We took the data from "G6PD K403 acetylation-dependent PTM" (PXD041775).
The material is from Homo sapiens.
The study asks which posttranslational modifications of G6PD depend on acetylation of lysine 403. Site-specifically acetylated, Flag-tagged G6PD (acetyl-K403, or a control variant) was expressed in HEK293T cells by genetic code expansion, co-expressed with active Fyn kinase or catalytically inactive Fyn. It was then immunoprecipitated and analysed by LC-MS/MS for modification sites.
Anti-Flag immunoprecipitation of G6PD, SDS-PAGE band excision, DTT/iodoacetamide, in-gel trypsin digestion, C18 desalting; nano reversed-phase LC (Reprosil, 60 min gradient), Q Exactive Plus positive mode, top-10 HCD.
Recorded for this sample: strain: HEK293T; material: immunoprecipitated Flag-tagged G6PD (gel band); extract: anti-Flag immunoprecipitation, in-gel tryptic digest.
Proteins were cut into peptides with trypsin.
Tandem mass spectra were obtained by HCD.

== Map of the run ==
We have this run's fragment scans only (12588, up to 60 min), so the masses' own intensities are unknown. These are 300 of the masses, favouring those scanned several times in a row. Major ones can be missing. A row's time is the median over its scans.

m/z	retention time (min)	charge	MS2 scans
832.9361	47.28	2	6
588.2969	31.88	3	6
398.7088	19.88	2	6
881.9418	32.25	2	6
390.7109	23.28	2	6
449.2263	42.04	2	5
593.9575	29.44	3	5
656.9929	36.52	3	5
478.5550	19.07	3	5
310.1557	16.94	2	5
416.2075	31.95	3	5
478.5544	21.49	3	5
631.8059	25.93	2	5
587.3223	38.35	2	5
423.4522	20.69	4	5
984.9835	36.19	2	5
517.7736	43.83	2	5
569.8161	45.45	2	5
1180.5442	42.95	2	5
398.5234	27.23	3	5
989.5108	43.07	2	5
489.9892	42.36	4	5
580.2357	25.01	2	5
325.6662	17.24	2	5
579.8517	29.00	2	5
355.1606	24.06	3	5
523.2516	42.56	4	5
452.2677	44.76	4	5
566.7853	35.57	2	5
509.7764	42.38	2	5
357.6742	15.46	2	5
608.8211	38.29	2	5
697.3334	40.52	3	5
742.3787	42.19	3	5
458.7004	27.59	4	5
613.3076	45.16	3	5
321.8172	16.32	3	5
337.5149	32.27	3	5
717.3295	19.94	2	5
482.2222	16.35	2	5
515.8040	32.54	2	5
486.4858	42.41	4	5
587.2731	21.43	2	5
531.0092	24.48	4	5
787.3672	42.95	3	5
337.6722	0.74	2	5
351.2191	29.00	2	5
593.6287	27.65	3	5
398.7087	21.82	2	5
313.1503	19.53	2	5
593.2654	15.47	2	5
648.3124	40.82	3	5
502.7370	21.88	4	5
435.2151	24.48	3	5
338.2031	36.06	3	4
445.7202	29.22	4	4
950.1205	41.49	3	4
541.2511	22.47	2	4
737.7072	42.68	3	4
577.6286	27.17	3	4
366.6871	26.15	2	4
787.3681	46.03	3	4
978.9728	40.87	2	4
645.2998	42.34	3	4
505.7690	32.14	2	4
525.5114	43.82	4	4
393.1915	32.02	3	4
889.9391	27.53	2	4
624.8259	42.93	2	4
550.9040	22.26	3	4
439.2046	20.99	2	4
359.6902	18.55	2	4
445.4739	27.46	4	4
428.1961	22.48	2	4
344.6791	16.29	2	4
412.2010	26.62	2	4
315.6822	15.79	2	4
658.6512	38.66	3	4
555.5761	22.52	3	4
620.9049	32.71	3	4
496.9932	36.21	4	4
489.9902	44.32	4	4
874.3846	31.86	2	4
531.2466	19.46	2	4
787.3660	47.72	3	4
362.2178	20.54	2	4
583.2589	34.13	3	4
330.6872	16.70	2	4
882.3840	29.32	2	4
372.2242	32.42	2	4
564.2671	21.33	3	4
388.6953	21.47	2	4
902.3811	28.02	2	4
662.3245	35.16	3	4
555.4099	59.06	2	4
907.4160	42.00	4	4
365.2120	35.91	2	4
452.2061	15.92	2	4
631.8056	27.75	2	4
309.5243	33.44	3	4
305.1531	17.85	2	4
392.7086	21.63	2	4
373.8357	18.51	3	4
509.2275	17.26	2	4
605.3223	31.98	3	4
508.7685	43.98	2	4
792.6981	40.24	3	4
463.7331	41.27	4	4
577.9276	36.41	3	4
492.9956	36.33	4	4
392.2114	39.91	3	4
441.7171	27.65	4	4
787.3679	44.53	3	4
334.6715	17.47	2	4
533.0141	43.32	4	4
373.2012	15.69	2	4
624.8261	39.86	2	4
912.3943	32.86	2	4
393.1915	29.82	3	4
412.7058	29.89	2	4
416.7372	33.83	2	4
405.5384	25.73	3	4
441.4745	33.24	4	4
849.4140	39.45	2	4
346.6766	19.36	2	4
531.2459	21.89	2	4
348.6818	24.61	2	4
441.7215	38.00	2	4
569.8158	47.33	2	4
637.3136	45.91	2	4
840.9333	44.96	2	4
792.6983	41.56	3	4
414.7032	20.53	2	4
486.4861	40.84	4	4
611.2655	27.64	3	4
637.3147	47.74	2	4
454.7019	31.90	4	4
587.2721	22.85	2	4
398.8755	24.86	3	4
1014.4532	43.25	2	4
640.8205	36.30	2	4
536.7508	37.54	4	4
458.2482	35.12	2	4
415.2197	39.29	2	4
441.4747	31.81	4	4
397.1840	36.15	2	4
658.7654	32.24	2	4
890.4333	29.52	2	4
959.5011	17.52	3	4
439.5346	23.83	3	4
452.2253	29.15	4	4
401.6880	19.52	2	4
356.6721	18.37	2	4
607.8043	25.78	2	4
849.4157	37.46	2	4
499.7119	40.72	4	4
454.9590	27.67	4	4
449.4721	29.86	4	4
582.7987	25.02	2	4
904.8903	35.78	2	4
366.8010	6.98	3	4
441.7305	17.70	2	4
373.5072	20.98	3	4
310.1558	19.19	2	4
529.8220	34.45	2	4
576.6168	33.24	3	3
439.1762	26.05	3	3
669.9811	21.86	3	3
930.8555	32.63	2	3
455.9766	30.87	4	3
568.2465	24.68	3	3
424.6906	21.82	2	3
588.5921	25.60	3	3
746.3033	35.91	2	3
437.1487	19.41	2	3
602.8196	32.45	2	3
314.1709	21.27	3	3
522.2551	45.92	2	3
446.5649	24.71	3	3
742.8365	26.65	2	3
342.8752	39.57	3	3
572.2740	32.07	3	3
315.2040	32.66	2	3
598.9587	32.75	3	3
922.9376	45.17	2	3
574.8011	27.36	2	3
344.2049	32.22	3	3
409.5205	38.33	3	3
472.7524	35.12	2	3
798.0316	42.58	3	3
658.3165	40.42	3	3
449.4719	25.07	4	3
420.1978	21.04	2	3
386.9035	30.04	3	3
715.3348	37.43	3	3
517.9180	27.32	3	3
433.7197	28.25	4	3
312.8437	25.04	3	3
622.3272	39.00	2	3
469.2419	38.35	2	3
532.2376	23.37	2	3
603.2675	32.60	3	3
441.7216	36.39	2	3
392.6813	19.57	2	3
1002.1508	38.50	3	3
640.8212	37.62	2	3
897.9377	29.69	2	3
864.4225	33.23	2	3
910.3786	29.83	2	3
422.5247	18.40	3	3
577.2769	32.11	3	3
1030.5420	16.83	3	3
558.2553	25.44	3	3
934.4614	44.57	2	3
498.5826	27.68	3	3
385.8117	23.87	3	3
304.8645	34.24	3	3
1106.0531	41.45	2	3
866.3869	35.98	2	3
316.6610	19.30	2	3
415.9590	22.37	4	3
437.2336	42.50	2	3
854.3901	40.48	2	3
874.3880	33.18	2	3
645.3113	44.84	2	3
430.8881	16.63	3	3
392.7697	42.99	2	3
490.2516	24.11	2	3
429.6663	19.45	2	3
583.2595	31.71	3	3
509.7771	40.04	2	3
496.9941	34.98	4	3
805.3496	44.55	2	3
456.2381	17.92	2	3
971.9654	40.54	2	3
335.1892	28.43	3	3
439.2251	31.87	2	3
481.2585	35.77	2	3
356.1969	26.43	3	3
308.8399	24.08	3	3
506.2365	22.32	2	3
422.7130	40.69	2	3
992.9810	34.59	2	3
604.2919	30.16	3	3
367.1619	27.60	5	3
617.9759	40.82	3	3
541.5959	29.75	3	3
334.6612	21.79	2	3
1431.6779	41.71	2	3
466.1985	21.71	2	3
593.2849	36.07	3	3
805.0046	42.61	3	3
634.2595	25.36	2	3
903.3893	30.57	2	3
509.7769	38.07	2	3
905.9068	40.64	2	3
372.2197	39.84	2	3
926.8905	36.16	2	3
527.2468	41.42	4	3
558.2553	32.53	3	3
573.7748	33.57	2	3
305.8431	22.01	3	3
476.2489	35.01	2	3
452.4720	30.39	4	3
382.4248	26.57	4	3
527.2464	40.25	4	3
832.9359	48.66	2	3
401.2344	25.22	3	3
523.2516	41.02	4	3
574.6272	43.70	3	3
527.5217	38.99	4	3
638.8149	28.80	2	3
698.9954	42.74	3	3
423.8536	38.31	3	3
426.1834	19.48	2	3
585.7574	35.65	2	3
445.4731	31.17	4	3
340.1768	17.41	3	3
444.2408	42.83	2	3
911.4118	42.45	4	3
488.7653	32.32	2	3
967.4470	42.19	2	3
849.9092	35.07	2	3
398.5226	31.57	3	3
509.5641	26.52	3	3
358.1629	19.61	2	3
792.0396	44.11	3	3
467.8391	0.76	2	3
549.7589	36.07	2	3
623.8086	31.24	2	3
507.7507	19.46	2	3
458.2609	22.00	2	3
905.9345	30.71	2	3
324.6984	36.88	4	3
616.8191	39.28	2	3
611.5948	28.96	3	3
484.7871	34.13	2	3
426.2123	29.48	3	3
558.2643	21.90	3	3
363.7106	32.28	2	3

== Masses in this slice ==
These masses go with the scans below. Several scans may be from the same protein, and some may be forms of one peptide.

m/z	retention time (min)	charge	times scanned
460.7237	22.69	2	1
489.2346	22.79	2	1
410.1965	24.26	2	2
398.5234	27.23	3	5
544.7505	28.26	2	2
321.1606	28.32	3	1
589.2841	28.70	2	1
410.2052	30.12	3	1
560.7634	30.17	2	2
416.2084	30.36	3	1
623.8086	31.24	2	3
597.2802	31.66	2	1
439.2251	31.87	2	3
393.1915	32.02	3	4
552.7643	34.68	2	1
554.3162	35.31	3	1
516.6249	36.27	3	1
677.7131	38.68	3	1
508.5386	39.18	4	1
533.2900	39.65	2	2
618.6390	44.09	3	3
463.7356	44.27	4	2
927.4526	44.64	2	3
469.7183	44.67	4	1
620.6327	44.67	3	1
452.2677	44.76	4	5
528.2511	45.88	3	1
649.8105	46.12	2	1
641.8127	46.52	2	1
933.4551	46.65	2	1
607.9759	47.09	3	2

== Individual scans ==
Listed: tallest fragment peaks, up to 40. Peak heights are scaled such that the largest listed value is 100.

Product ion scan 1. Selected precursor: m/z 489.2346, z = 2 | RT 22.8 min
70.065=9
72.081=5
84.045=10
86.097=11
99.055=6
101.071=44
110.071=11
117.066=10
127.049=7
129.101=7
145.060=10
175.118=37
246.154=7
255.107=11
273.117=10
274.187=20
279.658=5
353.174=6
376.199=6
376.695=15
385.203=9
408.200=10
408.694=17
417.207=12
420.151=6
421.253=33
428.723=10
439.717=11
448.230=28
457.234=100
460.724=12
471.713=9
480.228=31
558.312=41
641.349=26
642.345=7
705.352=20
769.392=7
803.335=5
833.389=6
Ion assignments: y1 at 175.12 | y2 at 274.19 | y3 at 421.25 | y4 at 558.31 | y4++ at 279.66 | y5 at 705.35 | y5++ at 353.17 | y6++ at 417.21 | y7++ at 460.72 | b2 at 145.06 | b3 at 273.12 | b4 at 420.15 | b7 at 803.34 | y5-CH4SO at 641.35 | y6-NH3++ at 408.69 | y7-CH4SO++ at 428.72 | b2-H2O at 127.05 | b3-H2O at 255.11 | a2 at 117.07 | prec-CH4SO++ at 457.23 | prec-H2O++ at 480.23 | imm. V at 72.08 | imm. Q-NH3 at 84.05 | imm. Q at 101.07 | imm. H at 110.07
Putative peptide: GSQM(+15.99)HFVR
Certainty: 99%
Other candidates: none close
Source protein: Glucose-6-phosphate 1-dehydrogenase (G6PD, P11413)

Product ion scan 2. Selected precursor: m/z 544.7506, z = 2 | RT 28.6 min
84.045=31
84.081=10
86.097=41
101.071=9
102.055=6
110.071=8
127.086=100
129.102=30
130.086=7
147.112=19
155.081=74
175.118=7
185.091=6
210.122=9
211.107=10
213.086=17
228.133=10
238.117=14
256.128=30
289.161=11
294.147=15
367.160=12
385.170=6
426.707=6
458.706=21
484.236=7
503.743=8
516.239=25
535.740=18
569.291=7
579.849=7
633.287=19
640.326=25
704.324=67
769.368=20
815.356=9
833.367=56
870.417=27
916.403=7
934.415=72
Ion assignments: y1 at 147.11 | y2 at 294.15 | y5 at 633.29 | y6 at 704.32 | y7 at 833.37 | y8 at 934.42 | y9++ at 516.24 | b2 at 155.08 | b3 at 256.13 | b4 at 385.17 | y1-H2O at 129.10 | y1-NH3 at 130.09 | y5-CH4SO at 569.29 | y6-CH4SO at 640.33 | y7-CH4SO at 769.37 | y7-H2O at 815.36 | y8-CH4SO at 870.42 | y8-H2O at 916.40 | y8-H2O++ at 458.71 | y9-CH4SO++ at 484.24 | b3-H2O at 238.12 | b4-H2O at 367.16 | a2 at 127.09 | a3 at 228.13 | prec-H2O++ at 535.74 | imm. E-H2O at 84.05 | imm. K-NH3 at 84.08 | imm. L/I at 86.10 | imm. E at 102.06
Putative peptide: GPTEAD(-18.01)ELM(+15.99)K
Certainty: 60%
Other candidates: GPTEADE(-18.01)LM(+15.99)K (25%)
Too few site-determining ions to place the modification firmly.
Source protein: Glucose-6-phosphate 1-dehydrogenase (G6PD, P11413)

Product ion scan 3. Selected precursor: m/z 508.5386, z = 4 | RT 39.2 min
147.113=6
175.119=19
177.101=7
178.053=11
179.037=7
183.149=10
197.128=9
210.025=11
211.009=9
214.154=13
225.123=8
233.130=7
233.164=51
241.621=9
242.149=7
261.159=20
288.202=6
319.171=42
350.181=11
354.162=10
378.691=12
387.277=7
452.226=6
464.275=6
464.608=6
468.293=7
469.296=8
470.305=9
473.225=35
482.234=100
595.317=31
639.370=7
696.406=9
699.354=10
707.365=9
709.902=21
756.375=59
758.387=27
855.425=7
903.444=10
Ion assignments: y1 at 175.12 | y3 at 319.17 | y4 at 482.23 | y4++ at 241.62 | y5 at 595.32 | y6 at 758.39 | y7 at 855.43 | y12++ at 709.90 | b2 at 242.15 | b2-NH3 at 225.12 | b3-NH3 at 354.16 | a2 at 214.15 | int. PKPIPY at 696.41
Putative peptide: QIELEKPKPIPYIYGSR
Certainty: 99%
Other candidates: none close
Source protein: Glucose-6-phosphate 1-dehydrogenase (G6PD, P11413)

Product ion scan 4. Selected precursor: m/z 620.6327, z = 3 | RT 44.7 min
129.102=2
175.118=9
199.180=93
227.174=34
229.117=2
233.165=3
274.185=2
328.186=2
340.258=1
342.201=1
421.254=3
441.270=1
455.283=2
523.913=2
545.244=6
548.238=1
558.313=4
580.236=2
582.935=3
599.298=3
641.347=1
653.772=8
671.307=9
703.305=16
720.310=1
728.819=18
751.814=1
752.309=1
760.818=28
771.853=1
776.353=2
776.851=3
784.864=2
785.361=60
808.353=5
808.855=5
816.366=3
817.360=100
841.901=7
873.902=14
Ion assignments: nothing assigned
Putative peptide: unknown

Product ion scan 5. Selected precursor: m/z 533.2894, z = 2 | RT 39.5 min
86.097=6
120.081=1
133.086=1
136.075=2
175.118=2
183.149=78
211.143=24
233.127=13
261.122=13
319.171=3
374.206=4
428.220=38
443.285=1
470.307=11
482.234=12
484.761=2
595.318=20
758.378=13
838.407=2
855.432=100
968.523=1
Compared with scan 3, the neutral mass is about 965.56 Da lighter. Shared peaks include that scan's y1, y3, y4, y5, y6 and y7.
Ion assignments: y1 at 175.12 | y3 at 319.17 | y4 at 482.23 | y5 at 595.32 | y6 at 758.38 | y7 at 855.43 | y7++ at 428.22 | y8 at 968.52 | y8++ at 484.76 | b2 at 211.14 | y7-NH3 at 838.41 | a2 at 183.15 | int. PY-CO at 233.13 | int. PY at 261.12 | int. IPY at 374.21 | imm. L/I at 86.10 | imm. Y at 136.08
Putative peptide: PIPYIYGSR
Certainty: 99%
Other candidates: none close
Source protein: Glucose-6-phosphate 1-dehydrogenase (G6PD, P11413)

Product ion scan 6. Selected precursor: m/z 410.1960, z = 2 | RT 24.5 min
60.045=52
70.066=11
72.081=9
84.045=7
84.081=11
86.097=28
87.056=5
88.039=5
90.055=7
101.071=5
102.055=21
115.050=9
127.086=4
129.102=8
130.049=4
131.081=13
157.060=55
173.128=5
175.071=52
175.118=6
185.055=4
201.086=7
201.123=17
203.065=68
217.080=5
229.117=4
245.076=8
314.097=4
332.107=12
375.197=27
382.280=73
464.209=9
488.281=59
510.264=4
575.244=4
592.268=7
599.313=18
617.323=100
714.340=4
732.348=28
Ion assignments: y1 at 90.06 | y3 at 375.20 | y4 at 488.28 | y5 at 617.32 | y6 at 732.35 | b2 at 203.07 | b3 at 332.11 | y2-H2O at 201.09 | y5-H2O at 599.31 | y6-H2O at 714.34 | b2-H2O at 185.06 | b3-H2O at 314.10 | a1 at 60.05 | a2 at 175.07 | int. DE-CO at 217.08 | int. DE at 245.08 | imm. E-H2O at 84.05 | imm. L/I at 86.10 | imm. D at 88.04 | imm. E at 102.06
Putative peptide: SDELREA
Certainty: 99%
Other candidates: none close
Source protein: Glucose-6-phosphate 1-dehydrogenase (G6PD, P11413)

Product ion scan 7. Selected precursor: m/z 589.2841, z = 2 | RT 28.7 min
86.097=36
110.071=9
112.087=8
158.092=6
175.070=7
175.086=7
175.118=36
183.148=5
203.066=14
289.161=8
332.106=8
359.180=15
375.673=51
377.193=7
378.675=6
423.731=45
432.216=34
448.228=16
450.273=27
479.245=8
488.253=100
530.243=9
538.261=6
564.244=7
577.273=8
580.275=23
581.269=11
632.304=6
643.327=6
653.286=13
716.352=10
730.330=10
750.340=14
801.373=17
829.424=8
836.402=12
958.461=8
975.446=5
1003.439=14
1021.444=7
Compared with scan 6, the neutral mass is about 358.18 Da heavier. Recurring here: that scan's b2 and b3. Shifted by that mass: that scan's y1 to 448.23 (y3 here).
Ion assignments: y1 at 175.12 | y2 at 377.19 | y3 at 448.23 | y4 at 577.27 | y6++ at 423.73 | y7++ at 488.25 | b2 at 203.07 | b3 at 332.11 | b6 at 730.33 | b7 at 801.37 | b8 at 1003.44 | y1-NH3 at 158.09 | y2-H2O at 359.18 | y5-NH3 at 716.35 | y6-NH3 at 829.42 | y7-NH3 at 958.46 | y7-H2O++ at 479.25 | a2 at 175.07 | a8 at 975.45 | prec-H2O++ at 580.28 | imm. L/I at 86.10 | imm. R-NH3 at 112.09
Putative peptide: SDELREAW(+15.99)R
Certainty: 90%
Other candidates: none close
Source protein: Glucose-6-phosphate 1-dehydrogenase (G6PD, P11413)

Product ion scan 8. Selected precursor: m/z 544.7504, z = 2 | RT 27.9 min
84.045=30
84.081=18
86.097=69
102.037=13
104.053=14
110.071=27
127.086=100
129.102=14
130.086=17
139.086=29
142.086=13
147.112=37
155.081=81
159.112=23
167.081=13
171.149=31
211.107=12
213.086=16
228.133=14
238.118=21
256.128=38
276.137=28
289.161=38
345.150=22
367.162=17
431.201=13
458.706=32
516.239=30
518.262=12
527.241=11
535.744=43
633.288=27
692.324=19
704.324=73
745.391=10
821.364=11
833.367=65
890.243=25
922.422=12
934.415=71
Ion assignments: y1 at 147.11 | y4 at 518.26 | y5 at 633.29 | y6 at 704.32 | y7 at 833.37 | y8 at 934.42 | y9++ at 516.24 | b2 at 155.08 | b3 at 256.13 | y1-H2O at 129.10 | y1-NH3 at 130.09 | y2-H2O at 276.14 | y8-H2O++ at 458.71 | b3-H2O at 238.12 | b4-H2O at 367.16 | a2 at 127.09 | a3 at 228.13 | prec-H2O++ at 535.74 | imm. E-H2O at 84.05 | imm. K-NH3 at 84.08 | imm. L/I at 86.10 | imm. M at 104.05
Putative peptide: GPTEADE(-18.01)LM(+15.99)K
Certainty: 55%
Other candidates: GPTEAD(-18.01)ELM(+15.99)K (35%)
Too few site-determining ions to place the modification firmly.
Source protein: Glucose-6-phosphate 1-dehydrogenase (G6PD, P11413)

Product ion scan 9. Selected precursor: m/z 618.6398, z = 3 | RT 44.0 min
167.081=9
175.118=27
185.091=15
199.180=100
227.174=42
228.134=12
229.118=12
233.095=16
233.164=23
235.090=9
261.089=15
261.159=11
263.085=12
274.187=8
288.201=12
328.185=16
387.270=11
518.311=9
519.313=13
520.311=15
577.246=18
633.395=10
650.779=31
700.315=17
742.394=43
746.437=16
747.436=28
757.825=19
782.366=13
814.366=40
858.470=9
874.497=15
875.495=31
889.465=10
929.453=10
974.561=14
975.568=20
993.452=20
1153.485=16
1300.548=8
Ion assignments: y1 at 175.12 | y2 at 274.19 | y8 at 993.45 | y9 at 1153.49 | y9++ at 577.25 | y10 at 1300.55 | y10++ at 650.78 | y11++ at 700.32 | y12++ at 757.83 | y13++ at 814.37 | b2 at 227.17 | y8-CH4SO at 929.45 | y13-CH4SO++ at 782.37 | a2 at 199.18 | int. LD at 229.12 | int. LDV at 328.19
Putative peptide: LILDVFC(+57.02)GSQM(+15.99)H(+15.99)FVR
Certainty: 70%
Other candidates: none close
Source protein: Glucose-6-phosphate 1-dehydrogenase (G6PD, P11413), if the peptide is right

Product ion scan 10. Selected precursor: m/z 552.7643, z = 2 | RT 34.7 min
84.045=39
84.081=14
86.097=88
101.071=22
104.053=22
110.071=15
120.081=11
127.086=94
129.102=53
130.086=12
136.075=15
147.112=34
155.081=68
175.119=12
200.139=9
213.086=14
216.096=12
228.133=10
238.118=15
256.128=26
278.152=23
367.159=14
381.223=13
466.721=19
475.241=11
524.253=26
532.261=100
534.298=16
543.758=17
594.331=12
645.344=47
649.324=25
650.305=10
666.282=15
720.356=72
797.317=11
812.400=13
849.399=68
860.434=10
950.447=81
Ion assignments: y1 at 147.11 | y2 at 278.15 | y4 at 534.30 | y5 at 649.32 | y6 at 720.36 | y7 at 849.40 | y8 at 950.45 | y9++ at 524.25 | b2 at 155.08 | b3 at 256.13 | y1-H2O at 129.10 | y1-NH3 at 130.09 | y8-H2O++ at 466.72 | b3-H2O at 238.12 | b4-H2O at 367.16 | a2 at 127.09 | a3 at 228.13 | prec-H2O++ at 543.76 | imm. E-H2O at 84.05 | imm. K-NH3 at 84.08 | imm. L/I at 86.10 | imm. M at 104.05
Putative peptide: GPTEADE(+14.02)LMK
Certainty: 80%
Other candidates: GPTEAD(+14.02)ELMK (5%)
Too few site-determining ions to place the modification firmly.
Source protein: Glucose-6-phosphate 1-dehydrogenase (G6PD, P11413)

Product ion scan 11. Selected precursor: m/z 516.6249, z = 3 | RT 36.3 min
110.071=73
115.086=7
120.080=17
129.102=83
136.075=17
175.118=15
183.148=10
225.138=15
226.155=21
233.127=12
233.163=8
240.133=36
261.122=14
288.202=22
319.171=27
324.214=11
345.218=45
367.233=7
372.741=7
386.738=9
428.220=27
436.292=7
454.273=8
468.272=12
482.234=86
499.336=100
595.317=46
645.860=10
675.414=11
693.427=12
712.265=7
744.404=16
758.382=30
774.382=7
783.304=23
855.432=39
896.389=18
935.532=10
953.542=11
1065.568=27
Compared with scan 5, this peptide measures about 482.29 Da heavier. The peaks in common include scan 5's y1, y3, y4, y5, y6, y7 and y7++. Moved by the same mass: scan 5's b2 to 693.43 (b6 here).
Ion assignments: y1 at 175.12 | y3 at 319.17 | y4 at 482.23 | y5 at 595.32 | y6 at 758.38 | y7 at 855.43 | y7++ at 428.22 | y9 at 1065.57 | y11++ at 645.86 | b6 at 693.43 | b8 at 953.54 | b2-H2O at 240.13 | b6-H2O at 675.41 | b7-H2O++ at 386.74 | b8-H2O at 935.53 | b8-H2O++ at 468.27 | int. KP at 226.16 | int. PY-CO at 233.13 | int. PY at 261.12 | int. PKPI at 436.29 | imm. Y at 136.08
Putative peptide: EKPKPIPYIYGSR
Certainty: 99%
Other candidates: none close
Source protein: Glucose-6-phosphate 1-dehydrogenase (G6PD, P11413)

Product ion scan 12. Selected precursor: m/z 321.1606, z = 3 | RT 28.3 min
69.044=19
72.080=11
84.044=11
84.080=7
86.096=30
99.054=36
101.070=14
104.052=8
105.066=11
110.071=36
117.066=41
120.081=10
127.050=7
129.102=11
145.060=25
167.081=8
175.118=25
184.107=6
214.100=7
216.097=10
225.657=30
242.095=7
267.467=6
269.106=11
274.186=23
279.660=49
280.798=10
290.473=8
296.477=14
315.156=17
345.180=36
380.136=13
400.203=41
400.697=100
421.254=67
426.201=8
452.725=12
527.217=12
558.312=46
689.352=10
Compared with scan 1, the neutral mass is about 15.99 Da lighter. The peaks in common include scan 1's b2, y1, y2, y3, y4 and y4++. Moved by the same mass, divided by the ion's charge: that scan's y5 to 689.35, y5++ to 345.18, y7++ to 452.73.
Ion assignments: y1 at 175.12 | y2 at 274.19 | y3 at 421.25 | y4 at 558.31 | y4++ at 279.66 | y5 at 689.35 | y5++ at 345.18 | y7++ at 452.73 | b2 at 145.06 | y6-NH3++ at 400.70 | b2-H2O at 127.05 | a2 at 117.07 | prec-H2O+++ at 315.16 | int. SQ at 216.10 | int. MH at 269.11 | imm. V at 72.08 | imm. Q-NH3 at 84.04 | imm. Q at 101.07 | imm. M at 104.05 | imm. H at 110.07 | imm. F at 120.08
Putative peptide: GSQMHFVR
Certainty: 99%
Other candidates: none close
Source protein: Glucose-6-phosphate 1-dehydrogenase (G6PD, P11413)

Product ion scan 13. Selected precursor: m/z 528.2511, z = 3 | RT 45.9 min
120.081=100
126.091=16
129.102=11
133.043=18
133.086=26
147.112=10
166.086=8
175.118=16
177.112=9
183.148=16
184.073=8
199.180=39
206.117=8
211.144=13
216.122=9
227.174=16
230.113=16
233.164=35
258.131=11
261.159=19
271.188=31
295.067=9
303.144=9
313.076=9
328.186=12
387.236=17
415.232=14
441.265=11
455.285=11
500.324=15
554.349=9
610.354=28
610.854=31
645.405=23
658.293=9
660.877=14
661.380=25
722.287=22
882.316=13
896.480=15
Ion assignments: y1 at 166.09 | y2 at 303.14 | y6 at 722.29 | y7 at 882.32 | b2 at 227.17 | b4 at 455.29 | b5 at 554.35 | y6-CH4SO at 658.29 | a2 at 199.18 | int. LDV at 328.19 | int. ILDV at 441.27 | imm. F at 120.08 | imm. C(cam) at 133.04
Putative peptide: LILDVFC(+57.02)GSQM(+15.99)HF
Certainty: 99%
Other candidates: none close
Source protein: Glucose-6-phosphate 1-dehydrogenase (G6PD, P11413)

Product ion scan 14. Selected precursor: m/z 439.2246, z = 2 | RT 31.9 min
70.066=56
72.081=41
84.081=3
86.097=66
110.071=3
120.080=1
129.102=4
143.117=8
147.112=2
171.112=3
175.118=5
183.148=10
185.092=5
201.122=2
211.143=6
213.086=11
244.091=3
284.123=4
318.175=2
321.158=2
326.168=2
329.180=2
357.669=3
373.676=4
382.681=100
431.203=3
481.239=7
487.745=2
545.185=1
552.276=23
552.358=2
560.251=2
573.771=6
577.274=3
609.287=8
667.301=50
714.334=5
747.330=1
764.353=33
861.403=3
Ion assignments: y1 at 175.12 | y2 at 318.18 | y3 at 481.24 | y4 at 552.28 | y5 at 667.30 | y6 at 764.35 | y6++ at 382.68 | b2 at 211.14 | b3 at 326.17 | y6-NH3 at 747.33 | y6-H2O++ at 373.68 | a2 at 183.15 | int. PD-CO at 185.09 | int. PD at 213.09 | int. PDA at 284.12 | imm. P at 70.07 | imm. L/I at 86.10
Putative peptide: LPDAYE(+14.02)R
Certainty: 90%
Other candidates: none close
Source protein: Glucose-6-phosphate 1-dehydrogenase (G6PD, P11413)

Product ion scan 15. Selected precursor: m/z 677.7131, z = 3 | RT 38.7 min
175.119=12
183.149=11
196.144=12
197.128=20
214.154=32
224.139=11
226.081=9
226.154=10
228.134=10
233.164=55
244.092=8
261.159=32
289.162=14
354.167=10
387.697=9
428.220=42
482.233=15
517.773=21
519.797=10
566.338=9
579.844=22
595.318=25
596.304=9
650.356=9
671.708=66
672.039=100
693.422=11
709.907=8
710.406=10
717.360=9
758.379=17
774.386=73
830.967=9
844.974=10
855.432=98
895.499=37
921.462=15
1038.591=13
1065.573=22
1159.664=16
The same neutral mass as scan 3, at another charge. The peaks in common include that scan's y1, y4, y5, y6, y7 and y12++.
Ion assignments: y1 at 175.12 | y4 at 482.23 | y5 at 595.32 | y6 at 758.38 | y7 at 855.43 | y7++ at 428.22 | y9 at 1065.57 | y12++ at 709.91 | y14++ at 830.97 | y15++ at 895.50 | y5-H2O++ at 289.16 | b2-H2O at 224.14 | b3-NH3 at 354.17 | b10-NH3 at 1159.66 | b10-H2O++ at 579.84 | a2 at 214.15 | prec-H2O+++ at 671.71 | prec-NH3+++ at 672.04 | int. KP at 226.15 | y12++ isotope at 710.41
Putative peptide: QIELEKPKPIPYIYGSR
Certainty: 99%
Other candidates: none close
Source protein: Glucose-6-phosphate 1-dehydrogenase (G6PD, P11413)

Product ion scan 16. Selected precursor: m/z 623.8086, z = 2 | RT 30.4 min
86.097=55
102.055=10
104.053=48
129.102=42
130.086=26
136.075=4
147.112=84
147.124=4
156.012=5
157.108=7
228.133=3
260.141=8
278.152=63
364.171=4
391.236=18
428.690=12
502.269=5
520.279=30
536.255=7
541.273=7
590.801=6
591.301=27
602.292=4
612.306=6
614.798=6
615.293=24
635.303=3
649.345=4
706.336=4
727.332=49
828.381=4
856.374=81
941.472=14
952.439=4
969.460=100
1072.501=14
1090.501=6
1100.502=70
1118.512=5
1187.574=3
Ion assignments: y1 at 147.11 | y2 at 278.15 | y3 at 391.24 | y4 at 520.28 | y5 at 635.30 | y6 at 706.34 | y10 at 1090.50 | b5 at 541.27 | b6 at 612.31 | b7 at 727.33 | b7++ at 364.17 | b8 at 856.37 | b8++ at 428.69 | b9 at 969.46 | b10 at 1100.50 | y1-H2O at 129.10 | y1-NH3 at 130.09 | y2-H2O at 260.14 | y4-H2O at 502.27 | y10-H2O at 1072.50 | b9-NH3 at 952.44 | a8 at 828.38 | prec-H2O++ at 614.80 | prec-NH3++ at 615.29 | imm. L/I at 86.10 | imm. E at 102.06 | imm. M at 104.05
Putative peptide: RGPTEADELMK
Certainty: 99%
Other candidates: none close
Source protein: Glucose-6-phosphate 1-dehydrogenase (G6PD, P11413)

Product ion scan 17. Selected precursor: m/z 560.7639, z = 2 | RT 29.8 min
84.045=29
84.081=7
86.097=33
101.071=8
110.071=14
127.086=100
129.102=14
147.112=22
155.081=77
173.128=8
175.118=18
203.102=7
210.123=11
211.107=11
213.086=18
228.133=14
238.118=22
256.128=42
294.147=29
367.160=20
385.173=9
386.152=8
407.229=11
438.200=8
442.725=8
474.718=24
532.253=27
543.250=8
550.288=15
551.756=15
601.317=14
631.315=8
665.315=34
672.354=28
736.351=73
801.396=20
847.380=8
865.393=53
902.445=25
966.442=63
Ion assignments: y1 at 147.11 | y2 at 294.15 | y3 at 407.23 | y4 at 550.29 | y5 at 665.32 | y6 at 736.35 | y7 at 865.39 | y8 at 966.44 | y9++ at 532.25 | b2 at 155.08 | b3 at 256.13 | b4 at 385.17 | y1-H2O at 129.10 | y5-CH4SO at 601.32 | y6-CH4SO at 672.35 | y7-CH4SO at 801.40 | y7-H2O at 847.38 | y8-CH4SO at 902.45 | y8-H2O++ at 474.72 | b3-H2O at 238.12 | b4-H2O at 367.16 | b5-H2O at 438.20 | a2 at 127.09 | a3 at 228.13 | prec-H2O++ at 551.76 | imm. E-H2O at 84.05 | imm. K-NH3 at 84.08 | imm. L/I at 86.10
Putative peptide: GPTEADE(+14.02)LM(+15.99)K
Certainty: 85%
Other candidates: none close
Source protein: Glucose-6-phosphate 1-dehydrogenase (G6PD, P11413)

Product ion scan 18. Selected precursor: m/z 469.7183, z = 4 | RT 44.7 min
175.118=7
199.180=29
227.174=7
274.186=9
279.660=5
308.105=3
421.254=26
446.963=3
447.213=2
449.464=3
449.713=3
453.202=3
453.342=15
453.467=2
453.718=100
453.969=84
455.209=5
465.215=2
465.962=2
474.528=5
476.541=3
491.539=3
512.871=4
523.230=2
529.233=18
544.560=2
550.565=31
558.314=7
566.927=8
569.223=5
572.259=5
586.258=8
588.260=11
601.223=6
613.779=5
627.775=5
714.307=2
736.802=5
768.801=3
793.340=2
Compared with scan 1, the neutral mass is about 898.39 Da heavier. Shared peaks include that scan's y1, y2, y3, y4 and y4++.
Ion assignments: y1 at 175.12 | y2 at 274.19 | y3 at 421.25 | y4 at 558.31 | y4++ at 279.66 | y12++ at 768.80 | y12+++ at 512.87 | y13+++ at 550.57 | y14+++ at 588.26 | b2 at 227.17 | y12-CH4SO++ at 736.80 | a2 at 199.18 | prec-CH4SO++++ at 453.72 | prec-H2O++++ at 465.22 | prec-CH4SO++++ isotope at 453.97
Putative peptide: LILDVFC(+57.02)GSQM(+15.99)HFVR, carrying a calcium ion in place of two protons (+37.947 Da) at an undetermined site
Certainty: 90%
Other candidates: none close
Source protein: Glucose-6-phosphate 1-dehydrogenase (G6PD, P11413)

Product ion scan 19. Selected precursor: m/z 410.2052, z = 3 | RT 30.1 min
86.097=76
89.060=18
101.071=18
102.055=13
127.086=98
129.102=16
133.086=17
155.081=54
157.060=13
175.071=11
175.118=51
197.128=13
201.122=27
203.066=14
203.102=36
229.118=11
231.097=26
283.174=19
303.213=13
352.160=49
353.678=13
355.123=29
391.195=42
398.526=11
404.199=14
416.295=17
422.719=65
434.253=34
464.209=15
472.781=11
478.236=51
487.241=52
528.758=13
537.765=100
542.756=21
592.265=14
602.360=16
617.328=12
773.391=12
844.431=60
Against scan 17, the neutral mass is about 108.08 Da heavier. Recurring here: scan 17's b2. Moved by the same mass: that scan's y5 to 773.39 (y6 here), y6 to 844.43 (y7 here).
Ion assignments: y1 at 175.12 | y2 at 303.21 | y3 at 434.25 | y6 at 773.39 | y7 at 844.43 | y7++ at 422.72 | y8++ at 487.24 | y9++ at 537.77 | y10+++ at 391.20 | b2 at 155.08 | y8-H2O++ at 478.24 | y9-H2O++ at 528.76 | a2 at 127.09 | prec-H2O+++ at 404.20 | int. TE-CO at 203.10 | int. TE at 231.10 | imm. L/I at 86.10 | imm. E at 102.06
Putative peptide: GPTEAD(-18.01)ELMKR
Certainty: 60%
Other candidates: GPTEADE(-18.01)LMKR (25%)
Too few site-determining ions to place the modification firmly.
Source protein: Glucose-6-phosphate 1-dehydrogenase (G6PD, P11413)

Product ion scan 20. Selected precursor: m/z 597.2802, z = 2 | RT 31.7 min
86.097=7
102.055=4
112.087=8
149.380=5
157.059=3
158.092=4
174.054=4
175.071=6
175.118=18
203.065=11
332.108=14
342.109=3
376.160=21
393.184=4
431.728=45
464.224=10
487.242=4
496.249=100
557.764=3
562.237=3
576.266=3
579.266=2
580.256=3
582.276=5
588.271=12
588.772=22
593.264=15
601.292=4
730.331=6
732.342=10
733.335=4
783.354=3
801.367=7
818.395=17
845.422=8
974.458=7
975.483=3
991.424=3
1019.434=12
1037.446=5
Compared with scan 7, this peptide measures about 15.99 Da heavier. The peaks in common include that scan's b2, b3, b6, b7 and y1. Shifted by that mass, divided by the ion's charge: that scan's b8 to 1019.43, y2 to 393.18, y3 to 464.22, y4 to 593.26, y6++ to 431.73.
Ion assignments: y1 at 175.12 | y2 at 393.18 | y3 at 464.22 | y4 at 593.26 | y6++ at 431.73 | y7++ at 496.25 | b2 at 203.07 | b3 at 332.11 | b5 at 601.29 | b6 at 730.33 | b7 at 801.37 | b8 at 1019.43 | y1-NH3 at 158.09 | y2-NH3 at 376.16 | y5-NH3 at 732.34 | y6-NH3 at 845.42 | y7-NH3 at 974.46 | y7-H2O++ at 487.24 | b7-H2O at 783.35 | a2 at 175.07 | prec-H2O++ at 588.27 | prec-NH3++ at 588.77 | imm. L/I at 86.10 | imm. E at 102.06 | imm. R-NH3 at 112.09
Putative peptide: SDELREAW(+31.99)R
Certainty: 90%
Other candidates: none close
Source protein: Glucose-6-phosphate 1-dehydrogenase (G6PD, P11413)

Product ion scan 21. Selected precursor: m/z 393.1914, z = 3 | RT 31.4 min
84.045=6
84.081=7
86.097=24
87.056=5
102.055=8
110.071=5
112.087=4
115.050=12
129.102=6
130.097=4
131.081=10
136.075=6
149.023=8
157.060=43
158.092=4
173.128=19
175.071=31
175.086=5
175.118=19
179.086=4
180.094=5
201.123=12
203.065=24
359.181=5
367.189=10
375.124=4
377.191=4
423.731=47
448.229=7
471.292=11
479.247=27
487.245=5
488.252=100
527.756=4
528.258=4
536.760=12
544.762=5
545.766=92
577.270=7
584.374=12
Same neutral mass as scan 7, in a different charge state, but 3 min later. Shared peaks include scan 7's b2, y1, y2, y3, y4, y6++ and y7++.
Ion assignments: y1 at 175.12 | y2 at 377.19 | y3 at 448.23 | y4 at 577.27 | y5++ at 367.19 | y6++ at 423.73 | y7++ at 488.25 | y8++ at 545.77 | b2 at 203.07 | y1-NH3 at 158.09 | y2-H2O at 359.18 | y7-H2O++ at 479.25 | y8-H2O++ at 536.76 | a2 at 175.07 | imm. E-H2O at 84.05 | imm. L/I at 86.10 | imm. E at 102.06 | imm. R-NH3 at 112.09
Putative peptide: SDELREAW(+15.99)R
Certainty: 90%
Other candidates: none close
Source protein: Glucose-6-phosphate 1-dehydrogenase (G6PD, P11413)

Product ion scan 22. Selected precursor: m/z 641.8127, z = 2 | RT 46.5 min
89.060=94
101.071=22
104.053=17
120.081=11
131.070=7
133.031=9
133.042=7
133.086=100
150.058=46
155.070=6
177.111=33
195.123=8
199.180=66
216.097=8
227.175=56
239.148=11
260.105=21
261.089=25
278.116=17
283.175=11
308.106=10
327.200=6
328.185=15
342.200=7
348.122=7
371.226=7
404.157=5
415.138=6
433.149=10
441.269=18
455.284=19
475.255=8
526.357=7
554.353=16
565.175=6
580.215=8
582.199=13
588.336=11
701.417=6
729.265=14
Relative to scan 13, the neutral mass is about 300.12 Da lighter. Recurring here: scan 13's b2, b4 and b5. Moved by the same mass: that scan's y7 to 582.20 (y5 here).
Ion assignments: y1 at 150.06 | y2 at 278.12 | y5 at 582.20 | y6 at 729.27 | b2 at 227.18 | b4 at 455.28 | b5 at 554.35 | b6 at 701.42 | y2-H2O at 260.11 | y2-NH3 at 261.09 | y3-NH3 at 348.12 | y4-H2O at 404.16 | y5-NH3 at 565.18 | a2 at 199.18 | a5 at 526.36 | int. SQ at 216.10 | int. FC(+57.02) at 308.11 | int. LDV at 328.19 | int. ILD at 342.20 | int. C(+57.02)GSQ at 433.15 | int. ILDV at 441.27 | int. LDVF at 475.26 | imm. Q at 101.07 | imm. M at 104.05 | imm. F at 120.08 | imm. C(cam) at 133.04
Putative peptide: LILDVFC(+57.02)GSQM
Certainty: 99%
Other candidates: none close
Source protein: Glucose-6-phosphate 1-dehydrogenase (G6PD, P11413)

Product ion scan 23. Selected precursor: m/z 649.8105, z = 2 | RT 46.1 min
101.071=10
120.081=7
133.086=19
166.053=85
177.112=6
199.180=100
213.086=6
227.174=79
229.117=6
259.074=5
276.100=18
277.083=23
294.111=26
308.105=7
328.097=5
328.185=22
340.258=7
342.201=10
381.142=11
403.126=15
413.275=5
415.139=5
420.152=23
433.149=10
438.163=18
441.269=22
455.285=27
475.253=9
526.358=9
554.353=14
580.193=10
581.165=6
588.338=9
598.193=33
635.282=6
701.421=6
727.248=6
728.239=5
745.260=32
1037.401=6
Relative to scan 22, the neutral mass is about 16.00 Da heavier. Shared peaks include that scan's b2, b4, b5 and b6. Moved by the same mass: scan 22's y1 to 166.05, y2 to 294.11, y5 to 598.19, y6 to 745.26.
Ion assignments: y1 at 166.05 | y2 at 294.11 | y3 at 381.14 | y4 at 438.16 | y5 at 598.19 | y6 at 745.26 | b2 at 227.17 | b3 at 340.26 | b4 at 455.29 | b5 at 554.35 | b6 at 701.42 | y2-H2O at 276.10 | y2-NH3 at 277.08 | y4-H2O at 420.15 | y5-NH3 at 581.17 | y6-H2O at 727.25 | y6-NH3 at 728.24 | a2 at 199.18 | a5 at 526.36 | int. LD at 229.12 | int. FC(+57.02) at 308.11 | int. LDV at 328.19 | int. ILD at 342.20 | int. C(+57.02)GSQ at 433.15 | int. ILDV at 441.27 | int. LDVF at 475.25 | imm. Q at 101.07 | imm. F at 120.08
Putative peptide: LILDVFC(+57.02)GSQM(+15.99)
Certainty: 99%
Other candidates: none close
Source protein: Glucose-6-phosphate 1-dehydrogenase (G6PD, P11413)

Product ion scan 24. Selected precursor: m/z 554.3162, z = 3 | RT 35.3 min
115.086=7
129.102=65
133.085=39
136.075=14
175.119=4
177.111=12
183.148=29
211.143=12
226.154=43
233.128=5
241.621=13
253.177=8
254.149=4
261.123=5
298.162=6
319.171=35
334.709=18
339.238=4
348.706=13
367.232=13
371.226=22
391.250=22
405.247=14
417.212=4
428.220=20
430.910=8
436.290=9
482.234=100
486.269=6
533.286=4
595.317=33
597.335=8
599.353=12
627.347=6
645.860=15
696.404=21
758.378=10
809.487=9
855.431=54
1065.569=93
Compared with scan 11, the neutral mass is about 113.07 Da heavier. Recurring here: scan 11's y3, y4, y5, y6, y7, y7++, y9 and y11++.
Ion assignments: y1 at 175.12 | y3 at 319.17 | y4 at 482.23 | y4++ at 241.62 | y5 at 595.32 | y5++ at 298.16 | y6 at 758.38 | y7 at 855.43 | y7++ at 428.22 | y9 at 1065.57 | y9++ at 533.29 | y10++ at 597.34 | y11++ at 645.86 | y11+++ at 430.91 | b3 at 371.23 | b3-H2O++ at 177.11 | int. PI-CO at 183.15 | int. PI at 211.14 | int. KP at 226.15 | int. PY-CO at 233.13 | int. PY at 261.12 | int. KPI at 339.24 | int. PKPI at 436.29 | int. PKPIPY at 696.40 | imm. Y at 136.08
Putative peptide: LEKPKPIPYIYGSR
Certainty: 99%
Other candidates: none close
Source protein: Glucose-6-phosphate 1-dehydrogenase (G6PD, P11413)

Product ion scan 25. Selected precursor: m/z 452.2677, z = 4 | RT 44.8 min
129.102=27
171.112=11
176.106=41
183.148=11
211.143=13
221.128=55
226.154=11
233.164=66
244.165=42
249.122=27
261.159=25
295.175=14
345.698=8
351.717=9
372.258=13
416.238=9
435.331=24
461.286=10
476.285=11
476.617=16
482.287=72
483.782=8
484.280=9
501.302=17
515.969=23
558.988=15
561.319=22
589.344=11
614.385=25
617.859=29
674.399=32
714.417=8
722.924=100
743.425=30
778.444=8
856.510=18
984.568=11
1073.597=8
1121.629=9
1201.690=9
Ion assignments: y2 at 244.17 | y3 at 372.26 | y4 at 501.30 | y5 at 614.39 | y6 at 743.43 | y7 at 856.51 | y8 at 984.57 | y9 at 1121.63 | y9++ at 561.32 | y10++ at 617.86 | y11++ at 674.40 | y12++ at 722.92 | y12+++ at 482.29 | y13+++ at 515.97 | b2 at 261.16 | y1-H2O at 129.10 | y2-H2O at 226.15 | y8-H2O++ at 483.78 | y12-NH3++ at 714.42 | a2 at 233.16 | int. PL-CO at 183.15 | int. PL at 211.14 | int. FT-CO at 221.13 | int. FT at 249.12 | int. PLLH at 461.29 | int. PLLHQ at 589.34 | y8-H2O++ isotope at 484.28
Putative peptide: IFTPLLHQIELEKPK
Certainty: 99%
Other candidates: none close
Source protein: Glucose-6-phosphate 1-dehydrogenase (G6PD, P11413)

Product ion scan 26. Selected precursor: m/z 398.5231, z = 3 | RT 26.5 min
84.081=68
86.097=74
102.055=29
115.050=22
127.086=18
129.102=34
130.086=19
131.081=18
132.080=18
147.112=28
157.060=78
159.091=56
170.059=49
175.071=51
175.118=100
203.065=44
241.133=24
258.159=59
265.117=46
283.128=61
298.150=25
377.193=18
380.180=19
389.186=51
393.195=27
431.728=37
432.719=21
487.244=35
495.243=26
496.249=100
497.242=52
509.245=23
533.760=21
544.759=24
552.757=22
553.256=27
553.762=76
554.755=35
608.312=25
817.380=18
The same neutral mass as scan 20, at another charge, but 5 min earlier. The peaks in common include scan 20's b2, y1, y6++ and y7++.
Ion assignments: y1 at 175.12 | y6++ at 431.73 | y7++ at 496.25 | y8++ at 553.76 | b2 at 203.07 | y7-H2O++ at 487.24 | y8-H2O++ at 544.76 | a2 at 175.07 | imm. L/I at 86.10 | imm. E at 102.06 | imm. W at 159.09
Putative peptide: SDELREAW(+31.99)R
Certainty: 85%
Other candidates: none close
Source protein: Glucose-6-phosphate 1-dehydrogenase (G6PD, P11413)

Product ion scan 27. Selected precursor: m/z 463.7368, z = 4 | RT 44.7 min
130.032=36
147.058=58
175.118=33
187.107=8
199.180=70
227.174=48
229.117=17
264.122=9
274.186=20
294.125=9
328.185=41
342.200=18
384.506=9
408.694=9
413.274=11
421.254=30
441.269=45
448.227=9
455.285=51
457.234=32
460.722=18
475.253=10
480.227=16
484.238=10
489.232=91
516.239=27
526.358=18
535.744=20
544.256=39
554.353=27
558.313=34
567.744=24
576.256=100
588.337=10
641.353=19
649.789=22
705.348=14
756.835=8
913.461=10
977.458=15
Relative to scan 18, this peptide measures about 23.93 Da lighter. The peaks in common include scan 18's b2, y1, y2, y3 and y4. Shifted by that mass, divided by the ion's charge: scan 18's y12++ to 756.84.
Ion assignments: y1 at 175.12 | y2 at 274.19 | y3 at 421.25 | y4 at 558.31 | y5 at 705.35 | y7++ at 460.72 | y8 at 977.46 | y8++ at 489.23 | y9++ at 576.26 | y9+++ at 384.51 | y10++ at 649.79 | y12++ at 756.84 | b2 at 227.17 | b4 at 455.29 | b5 at 554.35 | y5-CH4SO at 641.35 | y6-NH3++ at 408.69 | y8-CH4SO at 913.46 | y8-CH4SO++ at 457.23 | y8-H2O++ at 480.23 | y9-CH4SO++ at 544.26 | y9-NH3++ at 567.74 | a2 at 199.18 | a5 at 526.36 | int. LD at 229.12 | int. LDV at 328.19 | int. ILD at 342.20 | int. ILDV at 441.27 | int. LDVF at 475.25
Putative peptide: LILDVFC(+71.04)GSQM(+15.99)HFVR
Certainty: 90%
Other candidates: none close
Source protein: Glucose-6-phosphate 1-dehydrogenase (G6PD, P11413)

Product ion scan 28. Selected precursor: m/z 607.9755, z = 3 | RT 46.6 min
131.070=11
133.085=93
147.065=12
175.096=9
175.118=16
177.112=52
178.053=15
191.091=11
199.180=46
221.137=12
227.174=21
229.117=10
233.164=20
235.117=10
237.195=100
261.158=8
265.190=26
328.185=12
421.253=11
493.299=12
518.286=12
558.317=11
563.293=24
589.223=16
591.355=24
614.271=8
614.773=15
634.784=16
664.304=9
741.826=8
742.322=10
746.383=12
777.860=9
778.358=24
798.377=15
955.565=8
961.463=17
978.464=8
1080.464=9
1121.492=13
Against scan 12, this peptide measures about 860.44 Da heavier. The peaks in common include scan 12's y1, y3 and y4.
Ion assignments: y1 at 175.12 | y3 at 421.25 | y4 at 558.32 | y8 at 961.46 | y9 at 1121.49 | y10++ at 634.78 | y12++ at 741.83 | y13++ at 798.38 | b2 at 227.17 | a2 at 199.18 | int. LDV at 328.19 | y12++ isotope at 742.32
Putative peptide: LILDVFC(+57.02)GSQMHFVR
Certainty: 99%
Other candidates: none close
Source protein: Glucose-6-phosphate 1-dehydrogenase (G6PD, P11413)

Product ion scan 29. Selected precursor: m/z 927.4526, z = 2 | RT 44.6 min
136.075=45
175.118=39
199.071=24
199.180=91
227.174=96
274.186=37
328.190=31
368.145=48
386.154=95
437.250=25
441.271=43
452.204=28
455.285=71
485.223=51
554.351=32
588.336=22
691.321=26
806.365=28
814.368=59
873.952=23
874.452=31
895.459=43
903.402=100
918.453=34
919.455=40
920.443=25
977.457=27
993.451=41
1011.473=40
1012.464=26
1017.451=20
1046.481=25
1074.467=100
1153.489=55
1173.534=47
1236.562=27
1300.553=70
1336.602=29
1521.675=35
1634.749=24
Ion assignments: y1 at 175.12 | y2 at 274.19 | y8 at 993.45 | y9 at 1153.49 | y10 at 1300.55 | y13++ at 814.37 | b2 at 227.17 | b4 at 455.29 | b5 at 554.35 | a2 at 199.18 | prec-H2O++ at 918.45 | int. ILDV at 441.27
Putative peptide: LILDVFC(+57.02)GSQM(+15.99)H(+15.99)FVR
Certainty: 45%
Other candidates: none close
Source protein: Glucose-6-phosphate 1-dehydrogenase (G6PD, P11413), if the peptide is right

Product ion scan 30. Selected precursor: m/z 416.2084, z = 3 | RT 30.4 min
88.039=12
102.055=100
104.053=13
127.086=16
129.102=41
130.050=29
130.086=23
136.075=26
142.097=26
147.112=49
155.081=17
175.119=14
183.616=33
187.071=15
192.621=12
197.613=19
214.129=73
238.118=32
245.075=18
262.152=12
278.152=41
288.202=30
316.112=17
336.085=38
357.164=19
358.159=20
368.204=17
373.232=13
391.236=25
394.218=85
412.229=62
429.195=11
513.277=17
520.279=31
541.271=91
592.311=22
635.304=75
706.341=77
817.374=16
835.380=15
The same neutral mass as scan 16, at another charge and at about the same time. The peaks in common include that scan's b5, y1, y2, y3, y4, y5 and y6.
Ion assignments: y1 at 147.11 | y2 at 278.15 | y3 at 391.24 | y4 at 520.28 | y5 at 635.30 | y6 at 706.34 | y7 at 835.38 | b2 at 214.13 | b4 at 412.23 | b5 at 541.27 | y1-H2O at 129.10 | y1-NH3 at 130.09 | y7-H2O at 817.37 | b4-H2O at 394.22 | b4-H2O++ at 197.61 | a5 at 513.28 | int. GP-CO at 127.09 | int. GP at 155.08 | int. AD at 187.07 | int. DE at 245.08 | int. EAD at 316.11 | int. DEL at 358.16 | int. ADEL at 429.20 | imm. D at 88.04 | imm. E at 102.06 | imm. M at 104.05
Putative peptide: RGPTEADELMK
Certainty: 99%
Other candidates: none close
Source protein: Glucose-6-phosphate 1-dehydrogenase (G6PD, P11413)

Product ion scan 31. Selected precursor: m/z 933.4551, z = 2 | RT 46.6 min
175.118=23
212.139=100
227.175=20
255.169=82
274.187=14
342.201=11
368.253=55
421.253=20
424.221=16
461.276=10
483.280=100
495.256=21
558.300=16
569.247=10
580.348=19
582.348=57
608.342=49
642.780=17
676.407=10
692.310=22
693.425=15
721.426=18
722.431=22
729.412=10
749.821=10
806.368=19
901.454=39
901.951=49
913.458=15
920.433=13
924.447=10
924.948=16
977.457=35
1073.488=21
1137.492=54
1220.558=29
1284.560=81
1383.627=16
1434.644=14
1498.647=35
Against scan 18, the neutral mass is about 9.95 Da lighter. Shared peaks include that scan's y1, y2 and y3.
Ion assignments: y1 at 175.12 | y2 at 274.19 | y3 at 421.25 | y7 at 920.43 | y8 at 977.46 | y9 at 1137.49 | y9++ at 569.25 | y10 at 1284.56 | y10++ at 642.78 | y11 at 1383.63 | y11++ at 692.31 | y12 at 1498.65 | y12++ at 749.82 | y13++ at 806.37 | b2 at 255.17 | b3 at 368.25 | b4 at 483.28 | b5 at 582.35 | b6 at 729.41 | y8-CH4SO at 913.46 | y9-CH4SO at 1073.49 | y10-CH4SO at 1220.56 | y12-CH4SO at 1434.64 | a2 at 227.18 | prec-CH4SO++ at 901.45 | prec-H2O++ at 924.45 | prec-NH3++ at 924.95 | int. ILD at 342.20 | prec-CH4SO++ isotope at 901.95
Putative peptide: (+27.99)-LILDVFC(+57.02)GSQM(+15.99)HFVR
Certainty: 85%
Other candidates: none close
Source protein: Glucose-6-phosphate 1-dehydrogenase (G6PD, P11413)

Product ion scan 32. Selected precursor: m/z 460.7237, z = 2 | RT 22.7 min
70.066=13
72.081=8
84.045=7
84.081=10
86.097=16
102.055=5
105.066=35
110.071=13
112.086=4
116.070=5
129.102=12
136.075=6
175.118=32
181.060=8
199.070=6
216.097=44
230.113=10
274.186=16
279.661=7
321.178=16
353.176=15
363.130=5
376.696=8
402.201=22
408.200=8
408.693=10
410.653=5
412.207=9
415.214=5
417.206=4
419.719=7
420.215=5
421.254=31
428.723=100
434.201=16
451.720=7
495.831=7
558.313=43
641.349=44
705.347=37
Compared with scan 1, the neutral mass is about 57.02 Da lighter. Shared peaks include that scan's y1, y2, y3, y4, y4++, y5, y5++ and y6++. Shifted by that mass: that scan's b3 to 216.10 (b2 here), b4 to 363.13 (b3 here).
Ion assignments: y1 at 175.12 | y2 at 274.19 | y3 at 421.25 | y4 at 558.31 | y4++ at 279.66 | y5 at 705.35 | y5++ at 353.18 | y6++ at 417.21 | b2 at 216.10 | b3 at 363.13 | y5-CH4SO at 641.35 | y5-CH4SO++ at 321.18 | y6-NH3++ at 408.69 | b2-NH3 at 199.07 | prec-CH4SO++ at 428.72 | prec-H2O++ at 451.72 | imm. V at 72.08 | imm. Q-NH3 at 84.05 | imm. H at 110.07 | imm. R-NH3 at 112.09
Putative peptide: SQM(+15.99)HFVR
Certainty: 99%
Other candidates: none close
Source protein: Glucose-6-phosphate 1-dehydrogenase (G6PD, P11413)

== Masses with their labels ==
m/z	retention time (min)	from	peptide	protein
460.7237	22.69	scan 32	SQM(+15.99)HFVR	G6PD
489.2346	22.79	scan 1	GSQM(+15.99)HFVR	G6PD
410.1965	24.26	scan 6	SDELREA	G6PD
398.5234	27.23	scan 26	SDELREAW(+31.99)R	G6PD
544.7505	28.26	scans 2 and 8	GPTEAD(-18.01)ELM(+15.99)K (site uncertain)	G6PD
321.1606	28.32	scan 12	GSQMHFVR	G6PD
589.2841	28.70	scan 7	SDELREAW(+15.99)R	G6PD
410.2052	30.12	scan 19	GPTEAD(-18.01)ELMKR (site uncertain)	G6PD
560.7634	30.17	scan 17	GPTEADE(+14.02)LM(+15.99)K	G6PD
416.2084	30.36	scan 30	RGPTEADELMK	G6PD
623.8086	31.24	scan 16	RGPTEADELMK	G6PD
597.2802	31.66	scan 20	SDELREAW(+31.99)R	G6PD
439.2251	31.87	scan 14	LPDAYE(+14.02)R	G6PD
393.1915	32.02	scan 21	SDELREAW(+15.99)R	G6PD
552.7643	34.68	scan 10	GPTEADE(+14.02)LMK (site uncertain)	G6PD
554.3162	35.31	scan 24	LEKPKPIPYIYGSR	G6PD
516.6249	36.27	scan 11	EKPKPIPYIYGSR	G6PD
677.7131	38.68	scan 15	QIELEKPKPIPYIYGSR	G6PD
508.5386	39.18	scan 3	QIELEKPKPIPYIYGSR	G6PD
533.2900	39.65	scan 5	PIPYIYGSR	G6PD
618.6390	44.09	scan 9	LILDVFC(+57.02)GSQM(+15.99)H(+15.99)FVR (uncertain)	G6PD, if the peptide is right
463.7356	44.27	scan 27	LILDVFC(+71.04)GSQM(+15.99)HFVR	G6PD
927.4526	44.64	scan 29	LILDVFC(+57.02)GSQM(+15.99)H(+15.99)FVR (only a guess)	G6PD, if the peptide is right
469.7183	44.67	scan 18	LILDVFC(+57.02)GSQM(+15.99)HFVR, carrying a calcium ion in place of two protons (+37.947 Da) at an undetermined site	G6PD
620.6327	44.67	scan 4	unknown	-
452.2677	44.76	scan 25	IFTPLLHQIELEKPK	G6PD
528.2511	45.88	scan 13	LILDVFC(+57.02)GSQM(+15.99)HF	G6PD
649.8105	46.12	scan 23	LILDVFC(+57.02)GSQM(+15.99)	G6PD
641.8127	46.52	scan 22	LILDVFC(+57.02)GSQM	G6PD
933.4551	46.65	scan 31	(+27.99)-LILDVFC(+57.02)GSQM(+15.99)HFVR	G6PD
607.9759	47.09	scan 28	LILDVFC(+57.02)GSQMHFVR	G6PD

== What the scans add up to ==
- Scans 1, 2, 3, 5, 6, 7, 8, 10, 11, 12, 13, 14, 15, 16, 17, 18, 19, 20, 21, 22, 23, 24, 25, 26, 27, 28, 30, 31 and 32: 16 peptides of Glucose-6-phosphate 1-dehydrogenase (G6PD, P11413). These scans cover residues 433-498 of its 515 residues. Scans 9 and 29 may belong here too.